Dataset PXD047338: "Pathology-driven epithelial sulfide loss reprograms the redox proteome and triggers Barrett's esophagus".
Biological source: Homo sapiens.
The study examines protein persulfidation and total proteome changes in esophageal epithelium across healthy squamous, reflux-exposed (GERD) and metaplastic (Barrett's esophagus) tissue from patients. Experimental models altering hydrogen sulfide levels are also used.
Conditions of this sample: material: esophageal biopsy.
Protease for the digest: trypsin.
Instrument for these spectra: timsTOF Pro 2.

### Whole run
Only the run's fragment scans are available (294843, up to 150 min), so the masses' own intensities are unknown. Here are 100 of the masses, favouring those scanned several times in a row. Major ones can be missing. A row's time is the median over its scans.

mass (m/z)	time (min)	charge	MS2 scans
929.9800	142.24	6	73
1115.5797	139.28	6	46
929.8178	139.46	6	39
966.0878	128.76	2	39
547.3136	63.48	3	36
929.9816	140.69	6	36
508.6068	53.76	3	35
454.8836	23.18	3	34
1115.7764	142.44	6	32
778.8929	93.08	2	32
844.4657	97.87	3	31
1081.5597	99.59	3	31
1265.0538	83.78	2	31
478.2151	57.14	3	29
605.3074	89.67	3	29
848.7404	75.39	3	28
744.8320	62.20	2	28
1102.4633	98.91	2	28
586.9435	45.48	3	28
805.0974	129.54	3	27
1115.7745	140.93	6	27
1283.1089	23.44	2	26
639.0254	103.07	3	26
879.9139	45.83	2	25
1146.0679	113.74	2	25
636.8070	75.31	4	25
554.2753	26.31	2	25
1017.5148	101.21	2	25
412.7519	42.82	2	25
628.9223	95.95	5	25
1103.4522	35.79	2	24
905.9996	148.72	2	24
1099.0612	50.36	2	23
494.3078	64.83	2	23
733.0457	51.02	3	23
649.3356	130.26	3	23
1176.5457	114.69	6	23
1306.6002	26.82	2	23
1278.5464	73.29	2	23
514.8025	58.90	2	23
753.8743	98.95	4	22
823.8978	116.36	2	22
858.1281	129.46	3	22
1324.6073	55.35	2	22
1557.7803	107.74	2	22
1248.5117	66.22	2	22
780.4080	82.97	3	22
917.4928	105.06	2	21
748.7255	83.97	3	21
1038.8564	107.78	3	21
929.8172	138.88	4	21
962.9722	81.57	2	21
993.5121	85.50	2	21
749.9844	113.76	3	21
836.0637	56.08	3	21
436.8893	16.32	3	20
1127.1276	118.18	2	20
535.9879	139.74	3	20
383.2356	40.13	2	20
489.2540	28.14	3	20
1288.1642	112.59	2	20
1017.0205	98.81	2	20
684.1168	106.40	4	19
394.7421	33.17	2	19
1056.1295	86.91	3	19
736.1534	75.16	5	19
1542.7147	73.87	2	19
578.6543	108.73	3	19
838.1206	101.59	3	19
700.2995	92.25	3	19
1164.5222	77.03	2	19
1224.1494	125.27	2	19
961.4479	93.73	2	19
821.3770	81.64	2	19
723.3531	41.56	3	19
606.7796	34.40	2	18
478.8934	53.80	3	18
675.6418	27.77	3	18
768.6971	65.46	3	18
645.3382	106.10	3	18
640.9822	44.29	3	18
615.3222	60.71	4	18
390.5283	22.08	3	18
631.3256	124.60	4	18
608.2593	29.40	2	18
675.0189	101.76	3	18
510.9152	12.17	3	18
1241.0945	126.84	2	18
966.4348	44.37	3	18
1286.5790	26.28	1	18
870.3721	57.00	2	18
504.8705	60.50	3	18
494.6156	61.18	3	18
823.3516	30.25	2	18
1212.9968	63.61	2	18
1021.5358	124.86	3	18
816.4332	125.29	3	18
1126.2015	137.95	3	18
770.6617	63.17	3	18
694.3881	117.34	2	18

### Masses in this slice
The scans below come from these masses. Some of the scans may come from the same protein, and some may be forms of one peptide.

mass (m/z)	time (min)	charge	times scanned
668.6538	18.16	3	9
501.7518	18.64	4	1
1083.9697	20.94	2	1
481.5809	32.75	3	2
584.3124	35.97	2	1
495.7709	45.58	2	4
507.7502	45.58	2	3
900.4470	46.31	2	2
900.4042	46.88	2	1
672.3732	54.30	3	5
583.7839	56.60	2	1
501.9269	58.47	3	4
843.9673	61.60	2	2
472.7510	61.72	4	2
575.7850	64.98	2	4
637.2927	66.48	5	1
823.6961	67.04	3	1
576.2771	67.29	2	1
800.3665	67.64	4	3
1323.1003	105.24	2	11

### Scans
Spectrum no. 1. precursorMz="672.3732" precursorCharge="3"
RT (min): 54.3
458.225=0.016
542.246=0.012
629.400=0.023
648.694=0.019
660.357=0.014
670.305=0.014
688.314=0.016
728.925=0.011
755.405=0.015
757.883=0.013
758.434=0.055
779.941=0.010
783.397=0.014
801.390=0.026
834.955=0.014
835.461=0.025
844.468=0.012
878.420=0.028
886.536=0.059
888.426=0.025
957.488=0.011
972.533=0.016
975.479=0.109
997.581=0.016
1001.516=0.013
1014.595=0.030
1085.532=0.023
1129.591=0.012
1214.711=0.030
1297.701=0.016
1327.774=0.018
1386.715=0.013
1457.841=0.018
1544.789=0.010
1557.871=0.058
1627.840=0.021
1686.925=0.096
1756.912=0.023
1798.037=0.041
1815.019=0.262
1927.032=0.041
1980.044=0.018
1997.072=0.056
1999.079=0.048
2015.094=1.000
Match: AEKETELSLQKEQLQLK
Probability: 0.99
Close rivals: none close
Source protein: Tripartite motif-containing protein 29 (TRIM29, Q14134)
Fragment matches:
* 629.400 = y(5)
* 758.434 = y(6)
* 886.536 = y(7)
* 1014.595 = y(8)
* 1214.711 = y(10)
* 1327.774 = y(11)
* 728.925 = y(12)++
* 1557.871 = y(13)
* 1686.925 = y(14)
* 1815.019 = y(15)
* 972.533 = y(16)++
* 648.694 = y(16)+++
* 458.225 = b(4)
* 688.314 = b(6)
* 801.390 = b(7)
* 888.426 = b(8)
* 1001.516 = b(9)
* 1129.591 = b(10)
* 1386.715 = b(12)
* 757.883 = b(13)++
* 1627.840 = b(14)
* 997.581 = y(8)-NH3
* 834.955 = y(14)-H2O++
* 835.461 = y(14)-NH3++
* 1927.032 = y(16)-NH3
* 542.246 = b(5)-NH3
* 670.305 = b(6)-H2O
* 783.397 = b(7)-H2O
* 2015.094 = p

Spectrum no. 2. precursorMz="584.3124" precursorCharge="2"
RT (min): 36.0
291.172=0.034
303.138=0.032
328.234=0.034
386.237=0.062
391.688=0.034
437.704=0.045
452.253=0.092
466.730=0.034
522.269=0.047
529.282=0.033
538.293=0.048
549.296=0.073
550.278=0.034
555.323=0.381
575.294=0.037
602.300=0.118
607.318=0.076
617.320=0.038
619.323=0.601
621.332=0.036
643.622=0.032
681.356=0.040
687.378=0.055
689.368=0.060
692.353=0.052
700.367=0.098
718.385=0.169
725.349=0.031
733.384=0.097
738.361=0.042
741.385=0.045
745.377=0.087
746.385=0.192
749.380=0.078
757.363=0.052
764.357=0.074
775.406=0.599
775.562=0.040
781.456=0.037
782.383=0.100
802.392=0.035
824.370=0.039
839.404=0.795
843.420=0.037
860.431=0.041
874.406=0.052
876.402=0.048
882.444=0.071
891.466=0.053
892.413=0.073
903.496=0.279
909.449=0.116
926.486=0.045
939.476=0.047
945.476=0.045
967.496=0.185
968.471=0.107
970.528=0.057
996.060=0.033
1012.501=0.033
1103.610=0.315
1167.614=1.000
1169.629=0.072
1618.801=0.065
Match: SLKGYPSLM[+15.9949]R
Probability: 0.99
Close rivals: none close
Source protein: Tripartite motif-containing protein 29 (TRIM29, Q14134)
Fragment matches:
* 522.269 = y(4)
* 619.323 = y(5)
* 782.383 = y(6)
* 839.404 = y(7)
* 967.496 = y(8)
* 386.237 = b(4)
* 549.296 = b(5)
* 733.384 = b(7)
* 555.323 = y(5)-CH4SO
* 602.300 = y(5)-NH3
* 718.385 = y(6)-CH4SO
* 775.406 = y(7)-CH4SO
* 903.496 = y(8)-CH4SO
* 1167.614 = p

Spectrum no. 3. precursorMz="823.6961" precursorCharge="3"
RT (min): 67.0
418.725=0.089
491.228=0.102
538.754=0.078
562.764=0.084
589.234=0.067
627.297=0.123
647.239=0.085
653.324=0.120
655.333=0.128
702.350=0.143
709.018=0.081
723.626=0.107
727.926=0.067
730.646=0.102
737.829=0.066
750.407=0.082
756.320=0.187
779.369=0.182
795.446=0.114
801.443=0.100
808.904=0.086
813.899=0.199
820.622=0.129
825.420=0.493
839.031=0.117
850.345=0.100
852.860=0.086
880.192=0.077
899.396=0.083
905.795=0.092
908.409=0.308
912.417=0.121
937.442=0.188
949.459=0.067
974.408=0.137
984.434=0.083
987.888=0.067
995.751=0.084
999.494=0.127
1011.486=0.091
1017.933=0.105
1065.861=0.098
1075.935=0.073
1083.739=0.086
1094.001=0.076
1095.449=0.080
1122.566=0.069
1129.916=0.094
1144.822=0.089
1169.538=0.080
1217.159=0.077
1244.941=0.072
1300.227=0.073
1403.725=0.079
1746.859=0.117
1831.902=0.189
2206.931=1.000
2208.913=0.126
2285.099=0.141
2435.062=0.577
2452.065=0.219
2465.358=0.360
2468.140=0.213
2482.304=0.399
Match: YVNNYTNSFGGEWSAPDTM[+31.9898]KR
Probability: 0.35
Close rivals: none of these (prob. 0.65)
Source protein: Tripartite motif-containing protein 29 (TRIM29, Q14134), if the peptide is right
Fragment matches:
* 779.369 = y(6)
* 937.442 = y(8)
* 908.409 = y(16)++
* 2206.931 = y(19)
* 491.228 = b(4)
* 899.396 = y(16)-H2O++
* 1095.449 = y(19)-NH3++

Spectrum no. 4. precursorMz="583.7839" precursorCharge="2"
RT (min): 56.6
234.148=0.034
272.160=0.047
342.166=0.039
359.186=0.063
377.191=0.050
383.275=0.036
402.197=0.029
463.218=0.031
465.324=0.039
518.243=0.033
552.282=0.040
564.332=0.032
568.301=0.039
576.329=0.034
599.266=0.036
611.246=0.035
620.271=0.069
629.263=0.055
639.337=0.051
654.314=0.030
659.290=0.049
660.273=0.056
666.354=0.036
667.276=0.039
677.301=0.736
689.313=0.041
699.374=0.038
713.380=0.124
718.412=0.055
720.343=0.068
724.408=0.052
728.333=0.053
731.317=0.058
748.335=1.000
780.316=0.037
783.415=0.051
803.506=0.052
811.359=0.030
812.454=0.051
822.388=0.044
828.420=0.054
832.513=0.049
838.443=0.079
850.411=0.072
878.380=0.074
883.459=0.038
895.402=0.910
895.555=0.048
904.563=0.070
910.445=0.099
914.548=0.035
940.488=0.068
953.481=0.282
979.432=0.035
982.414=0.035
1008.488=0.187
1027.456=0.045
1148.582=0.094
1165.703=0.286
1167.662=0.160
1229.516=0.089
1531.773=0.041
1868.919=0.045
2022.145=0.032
Match: SALFAGNEW[+15.9949]R
Probability: 0.75
Close rivals: none of these (prob. 0.25)
Source protein: Tripartite motif-containing protein 29 (TRIM29, Q14134), if the peptide is right
Fragment matches:
* 377.191 = y(2)
* 620.271 = y(4)
* 677.301 = y(5)
* 748.335 = y(6)
* 895.402 = y(7)
* 1008.488 = y(8)
* 272.160 = b(3)
* 659.290 = y(5)-H2O
* 660.273 = y(5)-NH3
* 878.380 = y(7)-NH3

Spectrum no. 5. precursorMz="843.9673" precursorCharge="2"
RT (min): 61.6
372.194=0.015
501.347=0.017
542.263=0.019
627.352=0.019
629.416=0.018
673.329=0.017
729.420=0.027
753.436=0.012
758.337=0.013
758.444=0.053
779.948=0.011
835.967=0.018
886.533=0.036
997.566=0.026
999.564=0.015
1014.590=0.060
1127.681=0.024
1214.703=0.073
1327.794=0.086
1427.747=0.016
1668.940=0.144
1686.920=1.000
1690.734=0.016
Against scan 1, the neutral mass is about 328.18 Da lighter. Recurring here: that scan's y(6), y(7), y(8), y(10) and y(11). Shifted by that mass: that scan's b(9) to 673.329 (b(6) here).
Match: ETELSLQKEQLQLK
Probability: 0.99
Close rivals: none close
Source protein: Tripartite motif-containing protein 29 (TRIM29, Q14134)
Fragment matches:
* 501.347 = y(4)
* 758.444 = y(6)
* 886.533 = y(7)
* 1014.590 = y(8)
* 1127.681 = y(9)
* 1214.703 = y(10)
* 1327.794 = y(11)
* 673.329 = b(6)
* 1427.747 = b(12)
* 997.566 = y(8)-NH3
* 1686.920 = p

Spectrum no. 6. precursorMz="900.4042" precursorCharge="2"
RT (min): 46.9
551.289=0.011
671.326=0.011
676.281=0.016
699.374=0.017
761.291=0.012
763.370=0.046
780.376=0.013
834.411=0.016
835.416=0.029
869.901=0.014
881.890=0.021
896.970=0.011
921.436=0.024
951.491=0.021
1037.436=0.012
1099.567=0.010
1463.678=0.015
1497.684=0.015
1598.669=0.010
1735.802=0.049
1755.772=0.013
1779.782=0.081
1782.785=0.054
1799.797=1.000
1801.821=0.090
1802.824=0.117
Match: TNSFGGEWSAPDTM[+15.9949]KR
Probability: 0.90
Close rivals: none close
Source protein: Tripartite motif-containing protein 29 (TRIM29, Q14134)
Fragment matches:
* 551.289 = y(4)
* 763.370 = y(6)
* 834.411 = y(7)
* 921.436 = y(8)
* 1497.684 = y(13)
* 1037.436 = b(10)
* 699.374 = y(6)-CH4SO
* 1799.797 = p

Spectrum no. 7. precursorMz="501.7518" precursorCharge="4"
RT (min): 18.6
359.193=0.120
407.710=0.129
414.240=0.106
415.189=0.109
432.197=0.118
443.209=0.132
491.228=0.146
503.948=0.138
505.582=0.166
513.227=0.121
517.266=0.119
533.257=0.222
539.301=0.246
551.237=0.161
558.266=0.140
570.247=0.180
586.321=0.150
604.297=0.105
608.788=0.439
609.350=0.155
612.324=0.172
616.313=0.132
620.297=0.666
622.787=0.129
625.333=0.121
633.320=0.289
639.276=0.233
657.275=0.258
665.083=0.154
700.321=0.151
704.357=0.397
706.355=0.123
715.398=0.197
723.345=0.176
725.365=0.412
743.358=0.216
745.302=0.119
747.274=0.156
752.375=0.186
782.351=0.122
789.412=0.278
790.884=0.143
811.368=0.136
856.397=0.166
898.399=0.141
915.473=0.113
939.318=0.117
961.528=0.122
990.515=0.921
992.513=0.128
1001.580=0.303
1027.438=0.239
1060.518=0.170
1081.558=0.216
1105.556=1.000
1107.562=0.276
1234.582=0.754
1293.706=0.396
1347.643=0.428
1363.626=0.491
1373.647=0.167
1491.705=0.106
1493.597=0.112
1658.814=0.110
Match: SPSGPSGSLEN[+0.9840]GTKADGKDAK
Probability: 0.55
Close rivals: SPSGPSGSLENGTKADGKDAK at M+1 (prob. 0.20); none of these (prob. 0.25)
Either deamidation, or the instrument picked a heavier isotope.
Source protein: Tripartite motif-containing protein 29 (TRIM29, Q14134), if the peptide is right
Fragment matches (first sequence):
* 633.320 = y(6)
* 704.357 = y(7)
* 990.515 = y(10)
* 1105.556 = y(11)
* 1234.582 = y(12)
* 1347.643 = y(13)
* 1491.705 = y(15)
* 513.227 = b(6)
* 570.247 = b(7)
* 657.275 = b(8)
* 915.473 = y(9)-H2O
* 608.788 = y(12)-H2O++
* 1658.814 = y(17)-NH3
* 639.276 = b(8)-H2O

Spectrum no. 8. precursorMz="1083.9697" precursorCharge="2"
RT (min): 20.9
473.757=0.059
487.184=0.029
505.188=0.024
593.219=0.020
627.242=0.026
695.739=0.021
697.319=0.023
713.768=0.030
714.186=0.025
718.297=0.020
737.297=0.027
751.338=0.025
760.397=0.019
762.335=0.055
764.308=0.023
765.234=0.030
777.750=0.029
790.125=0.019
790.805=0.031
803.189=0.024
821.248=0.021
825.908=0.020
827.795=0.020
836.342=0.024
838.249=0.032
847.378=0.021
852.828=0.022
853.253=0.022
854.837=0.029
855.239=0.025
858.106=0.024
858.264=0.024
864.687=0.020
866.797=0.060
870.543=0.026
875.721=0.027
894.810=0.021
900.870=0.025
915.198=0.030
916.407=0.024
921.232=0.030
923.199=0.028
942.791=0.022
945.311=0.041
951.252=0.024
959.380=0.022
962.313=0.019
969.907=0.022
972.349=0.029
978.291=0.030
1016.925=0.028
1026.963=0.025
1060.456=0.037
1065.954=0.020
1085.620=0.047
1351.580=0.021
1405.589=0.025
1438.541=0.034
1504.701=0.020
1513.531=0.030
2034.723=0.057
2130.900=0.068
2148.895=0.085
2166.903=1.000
Match: EVM[+15.9949]ESAVGNSSGSGQNEESPR
Probability: 0.90
Close rivals: none close
Source protein: F-box only protein 28 (FBXO28, Q9NVF7)
Fragment matches:
* 916.407 = y(8)
* 1060.456 = y(10)
* 1405.589 = y(14)
* 969.907 = y(19)++
* 505.188 = b(4)
* 762.335 = b(7)
* 487.184 = b(4)-H2O
* 2166.903 = p

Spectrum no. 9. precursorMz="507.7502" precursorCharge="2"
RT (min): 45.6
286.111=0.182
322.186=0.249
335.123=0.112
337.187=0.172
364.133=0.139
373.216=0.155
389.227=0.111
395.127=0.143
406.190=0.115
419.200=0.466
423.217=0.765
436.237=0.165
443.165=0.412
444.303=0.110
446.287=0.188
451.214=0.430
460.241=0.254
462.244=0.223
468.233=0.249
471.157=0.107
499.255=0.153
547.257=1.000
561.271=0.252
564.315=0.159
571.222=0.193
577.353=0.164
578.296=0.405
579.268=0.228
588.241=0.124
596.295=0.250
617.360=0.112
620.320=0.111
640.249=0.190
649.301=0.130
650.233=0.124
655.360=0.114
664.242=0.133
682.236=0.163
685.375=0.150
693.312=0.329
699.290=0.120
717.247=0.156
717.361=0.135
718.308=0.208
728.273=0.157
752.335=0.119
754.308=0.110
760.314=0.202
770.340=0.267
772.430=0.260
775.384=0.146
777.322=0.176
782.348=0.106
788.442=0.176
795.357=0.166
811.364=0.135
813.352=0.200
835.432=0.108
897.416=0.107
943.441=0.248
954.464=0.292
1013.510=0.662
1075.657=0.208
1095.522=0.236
Match: AILEQNFR with an aluminium ion in place of three protons (+23.958 Da); the site is not settled
Probability: 0.85
Close rivals: none of these (prob. 0.15)
Source protein: Tripartite motif-containing protein 29 (TRIM29, Q14134)
Fragment matches:
* 322.186 = y(2)
* 436.237 = y(3)
* 943.441 = y(7)
* 451.214 = b(4)
* 579.268 = b(5)
* 693.312 = b(6)
* 419.200 = y(3)-NH3
* 547.257 = y(4)-NH3
* 699.290 = y(5)-H2O
* 813.352 = y(6)-NH3
* 561.271 = b(5)-H2O
* 423.217 = a(4)

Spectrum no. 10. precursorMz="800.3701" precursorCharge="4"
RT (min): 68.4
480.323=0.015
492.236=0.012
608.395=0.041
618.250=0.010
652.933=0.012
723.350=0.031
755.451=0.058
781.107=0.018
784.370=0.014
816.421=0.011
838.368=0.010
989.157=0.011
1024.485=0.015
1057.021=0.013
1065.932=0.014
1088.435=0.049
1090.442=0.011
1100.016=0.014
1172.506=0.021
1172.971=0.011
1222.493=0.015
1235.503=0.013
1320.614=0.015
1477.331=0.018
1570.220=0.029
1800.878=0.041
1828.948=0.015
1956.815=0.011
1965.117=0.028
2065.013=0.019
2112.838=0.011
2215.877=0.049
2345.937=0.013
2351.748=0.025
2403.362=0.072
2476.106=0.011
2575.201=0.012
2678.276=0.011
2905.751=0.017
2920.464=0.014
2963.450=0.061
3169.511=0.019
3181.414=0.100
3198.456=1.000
Match: RPIIQFVESGDDKNSNYFSM[+31.9898]DSM[+15.9949]EGKR
Probability: 0.40
Close rivals: none of these (prob. 0.60)
Source protein: Tripartite motif-containing protein 29 (TRIM29, Q14134), if the peptide is right
Fragment matches:
* 723.350 = y(6)
* 838.368 = y(7)
* 1088.435 = y(9)
* 1235.503 = y(10)
* 618.250 = y(10)++
* 1956.815 = y(16)
* 652.933 = y(16)+++
* 2215.877 = y(19)
* 1172.971 = y(20)++
* 1222.493 = y(21)++
* 480.323 = b(4)
* 608.395 = b(5)
* 755.451 = b(6)
* 1800.878 = b(16)
* 2476.106 = b(21)

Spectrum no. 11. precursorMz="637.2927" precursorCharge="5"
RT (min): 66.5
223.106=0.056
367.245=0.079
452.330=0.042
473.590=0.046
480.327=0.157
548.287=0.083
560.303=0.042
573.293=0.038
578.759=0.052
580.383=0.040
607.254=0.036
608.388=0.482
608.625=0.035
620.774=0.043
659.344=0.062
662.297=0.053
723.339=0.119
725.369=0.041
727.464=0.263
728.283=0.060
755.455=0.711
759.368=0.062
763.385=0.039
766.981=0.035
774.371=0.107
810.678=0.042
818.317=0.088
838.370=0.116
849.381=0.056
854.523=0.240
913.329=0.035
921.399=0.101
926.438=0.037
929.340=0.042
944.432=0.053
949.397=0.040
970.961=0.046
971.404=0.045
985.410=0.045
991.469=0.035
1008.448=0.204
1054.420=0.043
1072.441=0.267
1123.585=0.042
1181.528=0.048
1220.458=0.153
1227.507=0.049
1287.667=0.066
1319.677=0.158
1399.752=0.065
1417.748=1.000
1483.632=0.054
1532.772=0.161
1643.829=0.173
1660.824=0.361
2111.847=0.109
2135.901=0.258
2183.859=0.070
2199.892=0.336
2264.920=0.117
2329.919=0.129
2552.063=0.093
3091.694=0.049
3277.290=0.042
Match: RPIIQFVESGDDKNSNYFSM[+15.9949]DSM[+15.9949]EGKR
Probability: 0.90
Close rivals: none close
Source protein: Tripartite motif-containing protein 29 (TRIM29, Q14134)
Fragment matches:
* 723.339 = y(6)
* 838.370 = y(7)
* 985.410 = y(8)
* 1072.441 = y(9)
* 2199.892 = y(19)
* 367.245 = b(3)
* 480.327 = b(4)
* 608.388 = b(5)
* 755.455 = b(6)
* 854.523 = b(7)
* 659.344 = y(6)-CH4SO
* 774.371 = y(7)-CH4SO
* 1054.420 = y(9)-H2O
* 2135.901 = y(19)-CH4SO
* 2264.920 = y(20)-CH4SO
* 727.464 = a(6)

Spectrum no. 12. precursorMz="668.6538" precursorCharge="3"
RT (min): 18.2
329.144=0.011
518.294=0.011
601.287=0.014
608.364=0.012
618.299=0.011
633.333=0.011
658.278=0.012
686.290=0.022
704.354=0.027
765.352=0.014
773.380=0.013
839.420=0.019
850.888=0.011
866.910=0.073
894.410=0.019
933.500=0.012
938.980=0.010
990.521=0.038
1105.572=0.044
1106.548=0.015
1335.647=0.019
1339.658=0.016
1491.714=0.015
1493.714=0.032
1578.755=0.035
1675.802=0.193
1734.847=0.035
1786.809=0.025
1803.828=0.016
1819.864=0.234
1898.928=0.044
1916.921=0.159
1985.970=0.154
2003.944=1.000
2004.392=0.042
Match: SPSGPSGSLEN[+0.9840]GTKADGKDAK
Probability: 0.80
Close rivals: none of these (prob. 0.20)
Source protein: Tripartite motif-containing protein 29 (TRIM29, Q14134), if the peptide is right
Fragment matches:
* 518.294 = y(5)
* 704.354 = y(7)
* 933.500 = y(9)
* 990.521 = y(10)
* 1491.714 = y(15)
* 1578.755 = y(16)
* 1675.802 = y(17)
* 866.910 = y(18)++
* 1819.864 = y(19)
* 1916.921 = y(20)
* 329.144 = b(4)
* 1786.809 = b(19)
* 1898.928 = y(20)-H2O
* 2003.944 = p

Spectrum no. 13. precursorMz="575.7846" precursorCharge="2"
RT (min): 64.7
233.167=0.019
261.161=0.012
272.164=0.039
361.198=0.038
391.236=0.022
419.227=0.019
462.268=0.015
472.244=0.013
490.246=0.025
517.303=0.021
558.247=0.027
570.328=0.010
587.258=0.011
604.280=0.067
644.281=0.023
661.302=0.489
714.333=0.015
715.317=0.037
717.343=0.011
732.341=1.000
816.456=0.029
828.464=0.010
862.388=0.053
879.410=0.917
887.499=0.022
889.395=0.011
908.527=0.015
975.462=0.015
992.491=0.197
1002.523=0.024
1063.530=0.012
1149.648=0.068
Match: SALFAGNEWR
Probability: 0.99
Close rivals: none close
Source protein: Tripartite motif-containing protein 29 (TRIM29, Q14134)
Fragment matches:
* 361.198 = y(2)
* 490.246 = y(3)
* 604.280 = y(4)
* 661.302 = y(5)
* 732.341 = y(6)
* 879.410 = y(7)
* 992.491 = y(8)
* 1063.530 = y(9)
* 272.164 = b(3)
* 419.227 = b(4)
* 587.258 = y(4)-NH3
* 644.281 = y(5)-NH3
* 714.333 = y(6)-H2O
* 715.317 = y(6)-NH3
* 862.388 = y(7)-NH3
* 975.462 = y(8)-NH3
* 391.236 = a(4)
* 261.161 = int LF

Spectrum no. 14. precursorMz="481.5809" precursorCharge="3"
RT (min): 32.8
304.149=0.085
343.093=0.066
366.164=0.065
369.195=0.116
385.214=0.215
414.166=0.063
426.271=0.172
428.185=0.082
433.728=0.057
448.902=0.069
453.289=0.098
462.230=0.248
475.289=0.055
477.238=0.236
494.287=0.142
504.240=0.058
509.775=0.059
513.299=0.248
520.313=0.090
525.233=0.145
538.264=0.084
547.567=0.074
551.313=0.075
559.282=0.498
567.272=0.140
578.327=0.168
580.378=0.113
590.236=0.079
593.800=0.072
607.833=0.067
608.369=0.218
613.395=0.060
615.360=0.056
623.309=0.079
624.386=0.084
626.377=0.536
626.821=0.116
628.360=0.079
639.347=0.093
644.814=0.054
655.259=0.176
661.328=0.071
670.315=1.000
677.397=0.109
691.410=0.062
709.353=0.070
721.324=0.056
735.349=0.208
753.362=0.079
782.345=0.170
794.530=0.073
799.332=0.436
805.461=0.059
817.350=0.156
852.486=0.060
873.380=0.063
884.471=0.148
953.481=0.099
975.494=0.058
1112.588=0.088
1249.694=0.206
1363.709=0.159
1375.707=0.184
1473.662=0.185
Match: KPTVSIM[+15.9949]E[-18.0106]PGETR
Probability: 0.90
Close rivals: none close
Source protein: Tripartite motif-containing protein 29 (TRIM29, Q14134)
Fragment matches:
* 462.230 = y(4)
* 559.282 = y(5)
* 670.315 = y(6)
* 817.350 = y(7)
* 426.271 = b(4)
* 513.299 = b(5)
* 799.332 = y(7)-H2O
* 433.728 = b(8)-H2O++

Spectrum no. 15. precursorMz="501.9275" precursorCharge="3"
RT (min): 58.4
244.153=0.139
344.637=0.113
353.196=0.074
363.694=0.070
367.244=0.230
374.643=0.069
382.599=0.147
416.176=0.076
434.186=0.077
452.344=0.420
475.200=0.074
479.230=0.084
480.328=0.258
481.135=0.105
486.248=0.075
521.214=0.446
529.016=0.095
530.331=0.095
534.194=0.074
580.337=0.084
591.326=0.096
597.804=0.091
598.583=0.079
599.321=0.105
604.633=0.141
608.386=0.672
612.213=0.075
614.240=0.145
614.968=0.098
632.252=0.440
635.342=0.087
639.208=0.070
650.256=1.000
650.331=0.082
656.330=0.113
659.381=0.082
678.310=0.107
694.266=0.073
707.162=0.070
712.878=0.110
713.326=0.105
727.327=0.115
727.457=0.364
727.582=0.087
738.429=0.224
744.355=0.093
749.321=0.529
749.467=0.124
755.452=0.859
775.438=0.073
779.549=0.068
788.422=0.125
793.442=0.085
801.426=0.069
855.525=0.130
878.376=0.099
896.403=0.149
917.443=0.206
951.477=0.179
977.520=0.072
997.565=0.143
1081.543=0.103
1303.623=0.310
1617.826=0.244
Relative to scan 11, this peptide measures about 1678.67 Da lighter. Recurring here: that scan's b(3), b(4), b(5) and b(6). Moved by the same mass: that scan's y(19) to 521.214 (y(5) here).
Match: RPIIQFVESGDDK
Probability: 0.99
Close rivals: none close
Source protein: Tripartite motif-containing protein 29 (TRIM29, Q14134)
Fragment matches:
* 434.186 = y(4)
* 521.214 = y(5)
* 650.256 = y(6)
* 749.321 = y(7)
* 896.403 = y(8)
* 367.244 = b(3)
* 480.328 = b(4)
* 608.386 = b(5)
* 755.452 = b(6)
* 416.176 = y(4)-H2O
* 632.252 = y(6)-H2O
* 878.376 = y(8)-H2O
* 738.429 = b(6)-NH3
* 727.457 = a(6)

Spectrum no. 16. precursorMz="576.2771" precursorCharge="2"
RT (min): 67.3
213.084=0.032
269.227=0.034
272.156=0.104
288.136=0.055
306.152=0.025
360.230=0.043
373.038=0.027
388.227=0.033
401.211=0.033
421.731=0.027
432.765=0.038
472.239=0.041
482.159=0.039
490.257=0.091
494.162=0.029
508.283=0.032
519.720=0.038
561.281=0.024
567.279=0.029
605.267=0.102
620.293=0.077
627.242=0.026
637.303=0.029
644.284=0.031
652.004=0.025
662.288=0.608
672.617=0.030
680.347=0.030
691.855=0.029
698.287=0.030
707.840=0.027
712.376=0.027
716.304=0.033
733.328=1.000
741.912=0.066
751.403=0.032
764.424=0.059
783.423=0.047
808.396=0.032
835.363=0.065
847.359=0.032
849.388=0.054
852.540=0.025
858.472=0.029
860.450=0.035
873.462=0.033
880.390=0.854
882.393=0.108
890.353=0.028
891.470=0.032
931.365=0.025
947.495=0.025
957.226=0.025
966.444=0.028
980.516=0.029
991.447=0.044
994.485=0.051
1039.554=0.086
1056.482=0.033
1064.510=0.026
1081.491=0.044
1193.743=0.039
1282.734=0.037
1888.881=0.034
Compared with scan 13, this peptide measures about 0.99 Da heavier. The peaks in common include that scan's b(3). Moved by the same mass: that scan's y(4) to 605.267, y(5) to 662.288, y(6) to 733.328, y(7) to 880.390, y(9) to 1064.510.
Match: SALFAGN[+0.9840]EWR
Probability: 0.95
Close rivals: none close
Source protein: Tripartite motif-containing protein 29 (TRIM29, Q14134)
Fragment matches:
* 605.267 = y(4)
* 662.288 = y(5)
* 733.328 = y(6)
* 880.390 = y(7)
* 1064.510 = y(9)
* 272.156 = b(3)
* 490.257 = b(5)
* 472.239 = y(3)-H2O
* 644.284 = y(5)-H2O
* 716.304 = y(6)-NH3
* 401.211 = b(4)-H2O
* 567.279 = p-H2O++

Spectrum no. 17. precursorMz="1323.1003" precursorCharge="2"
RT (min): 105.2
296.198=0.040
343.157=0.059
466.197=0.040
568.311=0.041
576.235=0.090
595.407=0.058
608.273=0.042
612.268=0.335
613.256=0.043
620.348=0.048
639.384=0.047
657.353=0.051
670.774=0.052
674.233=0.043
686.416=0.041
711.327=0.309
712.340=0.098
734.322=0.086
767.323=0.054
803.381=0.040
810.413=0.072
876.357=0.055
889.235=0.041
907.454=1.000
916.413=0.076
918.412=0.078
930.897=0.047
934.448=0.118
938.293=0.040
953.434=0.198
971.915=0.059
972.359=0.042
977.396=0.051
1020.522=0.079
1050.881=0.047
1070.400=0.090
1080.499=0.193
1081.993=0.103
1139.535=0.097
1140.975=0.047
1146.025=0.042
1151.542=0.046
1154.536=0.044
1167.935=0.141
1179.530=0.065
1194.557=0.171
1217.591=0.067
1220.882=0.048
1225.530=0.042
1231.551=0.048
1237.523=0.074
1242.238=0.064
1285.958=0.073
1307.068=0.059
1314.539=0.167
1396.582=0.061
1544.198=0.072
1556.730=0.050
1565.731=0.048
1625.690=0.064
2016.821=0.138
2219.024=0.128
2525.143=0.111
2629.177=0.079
Match: VWEYSSSIQNSDNDLPVVQGSSSF
Probability: 0.90
Close rivals: none close
Source protein: Tripartite motif-containing protein 29 (TRIM29, Q14134)
Fragment matches:
* 612.268 = y(6)
* 711.327 = y(7)
* 810.413 = y(8)
* 907.454 = y(9)
* 1020.522 = y(10)
* 1565.731 = y(15)
* 1080.499 = b(9)
* 1194.557 = b(10)
* 1396.582 = b(12)
* 1625.690 = b(14)
* 2219.024 = b(20)
* 466.197 = y(5)-H2O
* 734.322 = b(6)-H2O
* 934.448 = b(8)-H2O
* 296.198 = int PVV
* 568.311 = int PVVQGS

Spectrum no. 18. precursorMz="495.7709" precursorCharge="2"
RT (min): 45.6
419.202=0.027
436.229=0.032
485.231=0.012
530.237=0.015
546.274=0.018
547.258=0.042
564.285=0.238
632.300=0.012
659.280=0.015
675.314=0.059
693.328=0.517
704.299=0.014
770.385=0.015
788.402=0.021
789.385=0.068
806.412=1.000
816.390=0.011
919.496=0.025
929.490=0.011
Match: AILEQNFR
Probability: 0.99
Close rivals: none close
Source protein: Tripartite motif-containing protein 29 (TRIM29, Q14134)
Fragment matches:
* 436.229 = y(3)
* 564.285 = y(4)
* 693.328 = y(5)
* 806.412 = y(6)
* 919.496 = y(7)
* 419.202 = y(3)-NH3
* 546.274 = y(4)-H2O
* 547.258 = y(4)-NH3
* 675.314 = y(5)-H2O
* 788.402 = y(6)-H2O
* 789.385 = y(6)-NH3
* 485.231 = int LEQN

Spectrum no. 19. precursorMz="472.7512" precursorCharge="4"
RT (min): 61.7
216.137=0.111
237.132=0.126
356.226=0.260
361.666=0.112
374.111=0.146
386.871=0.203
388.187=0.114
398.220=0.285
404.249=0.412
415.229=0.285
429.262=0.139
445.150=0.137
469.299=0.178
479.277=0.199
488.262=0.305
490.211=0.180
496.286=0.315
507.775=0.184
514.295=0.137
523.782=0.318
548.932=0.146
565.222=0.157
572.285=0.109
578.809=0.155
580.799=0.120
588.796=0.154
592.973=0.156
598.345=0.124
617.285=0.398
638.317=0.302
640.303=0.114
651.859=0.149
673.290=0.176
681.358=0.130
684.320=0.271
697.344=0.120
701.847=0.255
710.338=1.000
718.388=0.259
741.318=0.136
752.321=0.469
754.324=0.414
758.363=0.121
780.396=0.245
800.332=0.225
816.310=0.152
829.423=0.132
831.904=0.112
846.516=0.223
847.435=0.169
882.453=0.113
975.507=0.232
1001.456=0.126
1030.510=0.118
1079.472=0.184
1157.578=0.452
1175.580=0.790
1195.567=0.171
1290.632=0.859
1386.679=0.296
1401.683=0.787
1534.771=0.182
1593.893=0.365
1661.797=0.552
Match: IIEIEDEAEKWQKEK
Probability: 0.98
Close rivals: none close
Source protein: Tripartite motif-containing protein 29 (TRIM29, Q14134)
Fragment matches:
* 404.249 = y(3)
* 718.388 = y(5)
* 975.507 = y(7)
* 488.262 = y(7)++
* 523.782 = y(8)++
* 1290.632 = y(10)
* 710.338 = y(11)++
* 1661.797 = y(13)
* 469.299 = b(4)
* 598.345 = b(5)
* 514.295 = y(4)-H2O
* 415.229 = y(6)-NH3++
* 1157.578 = y(9)-H2O
* 1401.683 = y(11)-H2O
* 758.363 = y(12)-NH3++

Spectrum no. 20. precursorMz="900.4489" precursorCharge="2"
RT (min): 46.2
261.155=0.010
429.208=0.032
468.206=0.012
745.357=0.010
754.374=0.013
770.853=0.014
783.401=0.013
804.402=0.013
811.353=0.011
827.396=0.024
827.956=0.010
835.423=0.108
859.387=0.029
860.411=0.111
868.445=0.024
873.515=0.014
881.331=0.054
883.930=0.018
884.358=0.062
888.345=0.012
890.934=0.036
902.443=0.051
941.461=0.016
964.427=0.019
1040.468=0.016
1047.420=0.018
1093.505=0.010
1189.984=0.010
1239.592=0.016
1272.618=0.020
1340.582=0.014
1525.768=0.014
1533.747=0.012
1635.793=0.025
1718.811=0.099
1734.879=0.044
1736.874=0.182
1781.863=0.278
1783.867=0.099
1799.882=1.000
Match: QTM[+15.9949]LSHYRPFYVNK
Probability: 0.60
Close rivals: none of these (prob. 0.40)
Source protein: Tripartite motif-containing protein 29 (TRIM29, Q14134), if the peptide is right
Fragment matches:
* 261.155 = y(2)
* 827.396 = b(13)++
* 859.387 = b(7)-H2O
* 1635.793 = b(13)-H2O
* 868.445 = p-CH4SO++
* 1799.882 = p

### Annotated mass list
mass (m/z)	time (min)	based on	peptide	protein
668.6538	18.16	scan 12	SPSGPSGSLEN[+0.9840]GTKADGKDAK (uncertain)	TRIM29, if the peptide is right
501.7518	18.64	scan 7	SPSGPSGSLEN[+0.9840]GTKADGKDAK (uncertain)	TRIM29, if the peptide is right
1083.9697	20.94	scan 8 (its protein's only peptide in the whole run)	EVM[+15.9949]ESAVGNSSGSGQNEESPR	FBXO28 (rests on one peptide)
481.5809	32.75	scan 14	KPTVSIM[+15.9949]E[-18.0106]PGETR	TRIM29
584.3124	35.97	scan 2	SLKGYPSLM[+15.9949]R	TRIM29
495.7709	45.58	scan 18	AILEQNFR	TRIM29
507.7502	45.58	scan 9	AILEQNFR with an aluminium ion in place of three protons (+23.958 Da) (unlocalised)	TRIM29
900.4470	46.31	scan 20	QTM[+15.9949]LSHYRPFYVNK (uncertain)	TRIM29, if the peptide is right
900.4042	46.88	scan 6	TNSFGGEWSAPDTM[+15.9949]KR	TRIM29
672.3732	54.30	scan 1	AEKETELSLQKEQLQLK	TRIM29
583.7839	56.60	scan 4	SALFAGNEW[+15.9949]R (uncertain)	TRIM29, if the peptide is right
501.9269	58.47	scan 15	RPIIQFVESGDDK	TRIM29
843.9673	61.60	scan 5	ETELSLQKEQLQLK	TRIM29
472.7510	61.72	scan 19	IIEIEDEAEKWQKEK	TRIM29
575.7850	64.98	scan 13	SALFAGNEWR	TRIM29
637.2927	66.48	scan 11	RPIIQFVESGDDKNSNYFSM[+15.9949]DSM[+15.9949]EGKR	TRIM29
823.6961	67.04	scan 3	YVNNYTNSFGGEWSAPDTM[+31.9898]KR (only a guess)	TRIM29, if the peptide is right
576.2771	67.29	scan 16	SALFAGN[+0.9840]EWR	TRIM29
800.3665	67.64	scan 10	RPIIQFVESGDDKNSNYFSM[+31.9898]DSM[+15.9949]EGKR (only a guess)	TRIM29, if the peptide is right
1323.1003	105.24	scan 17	VWEYSSSIQNSDNDLPVVQGSSSF	TRIM29

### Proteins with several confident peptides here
- Scans 1, 2, 5, 6, 9, 11, 13, 14, 15, 16, 17, 18 and 19: 11 peptides of Tripartite motif-containing protein 29 (TRIM29, Q14134). These scans cover residues 67-103, 137-149, 265-296, 308-315, 455-470 and 516-549 of its 588 residues. Scans 3, 4, 7, 10, 12 and 20 may belong here too.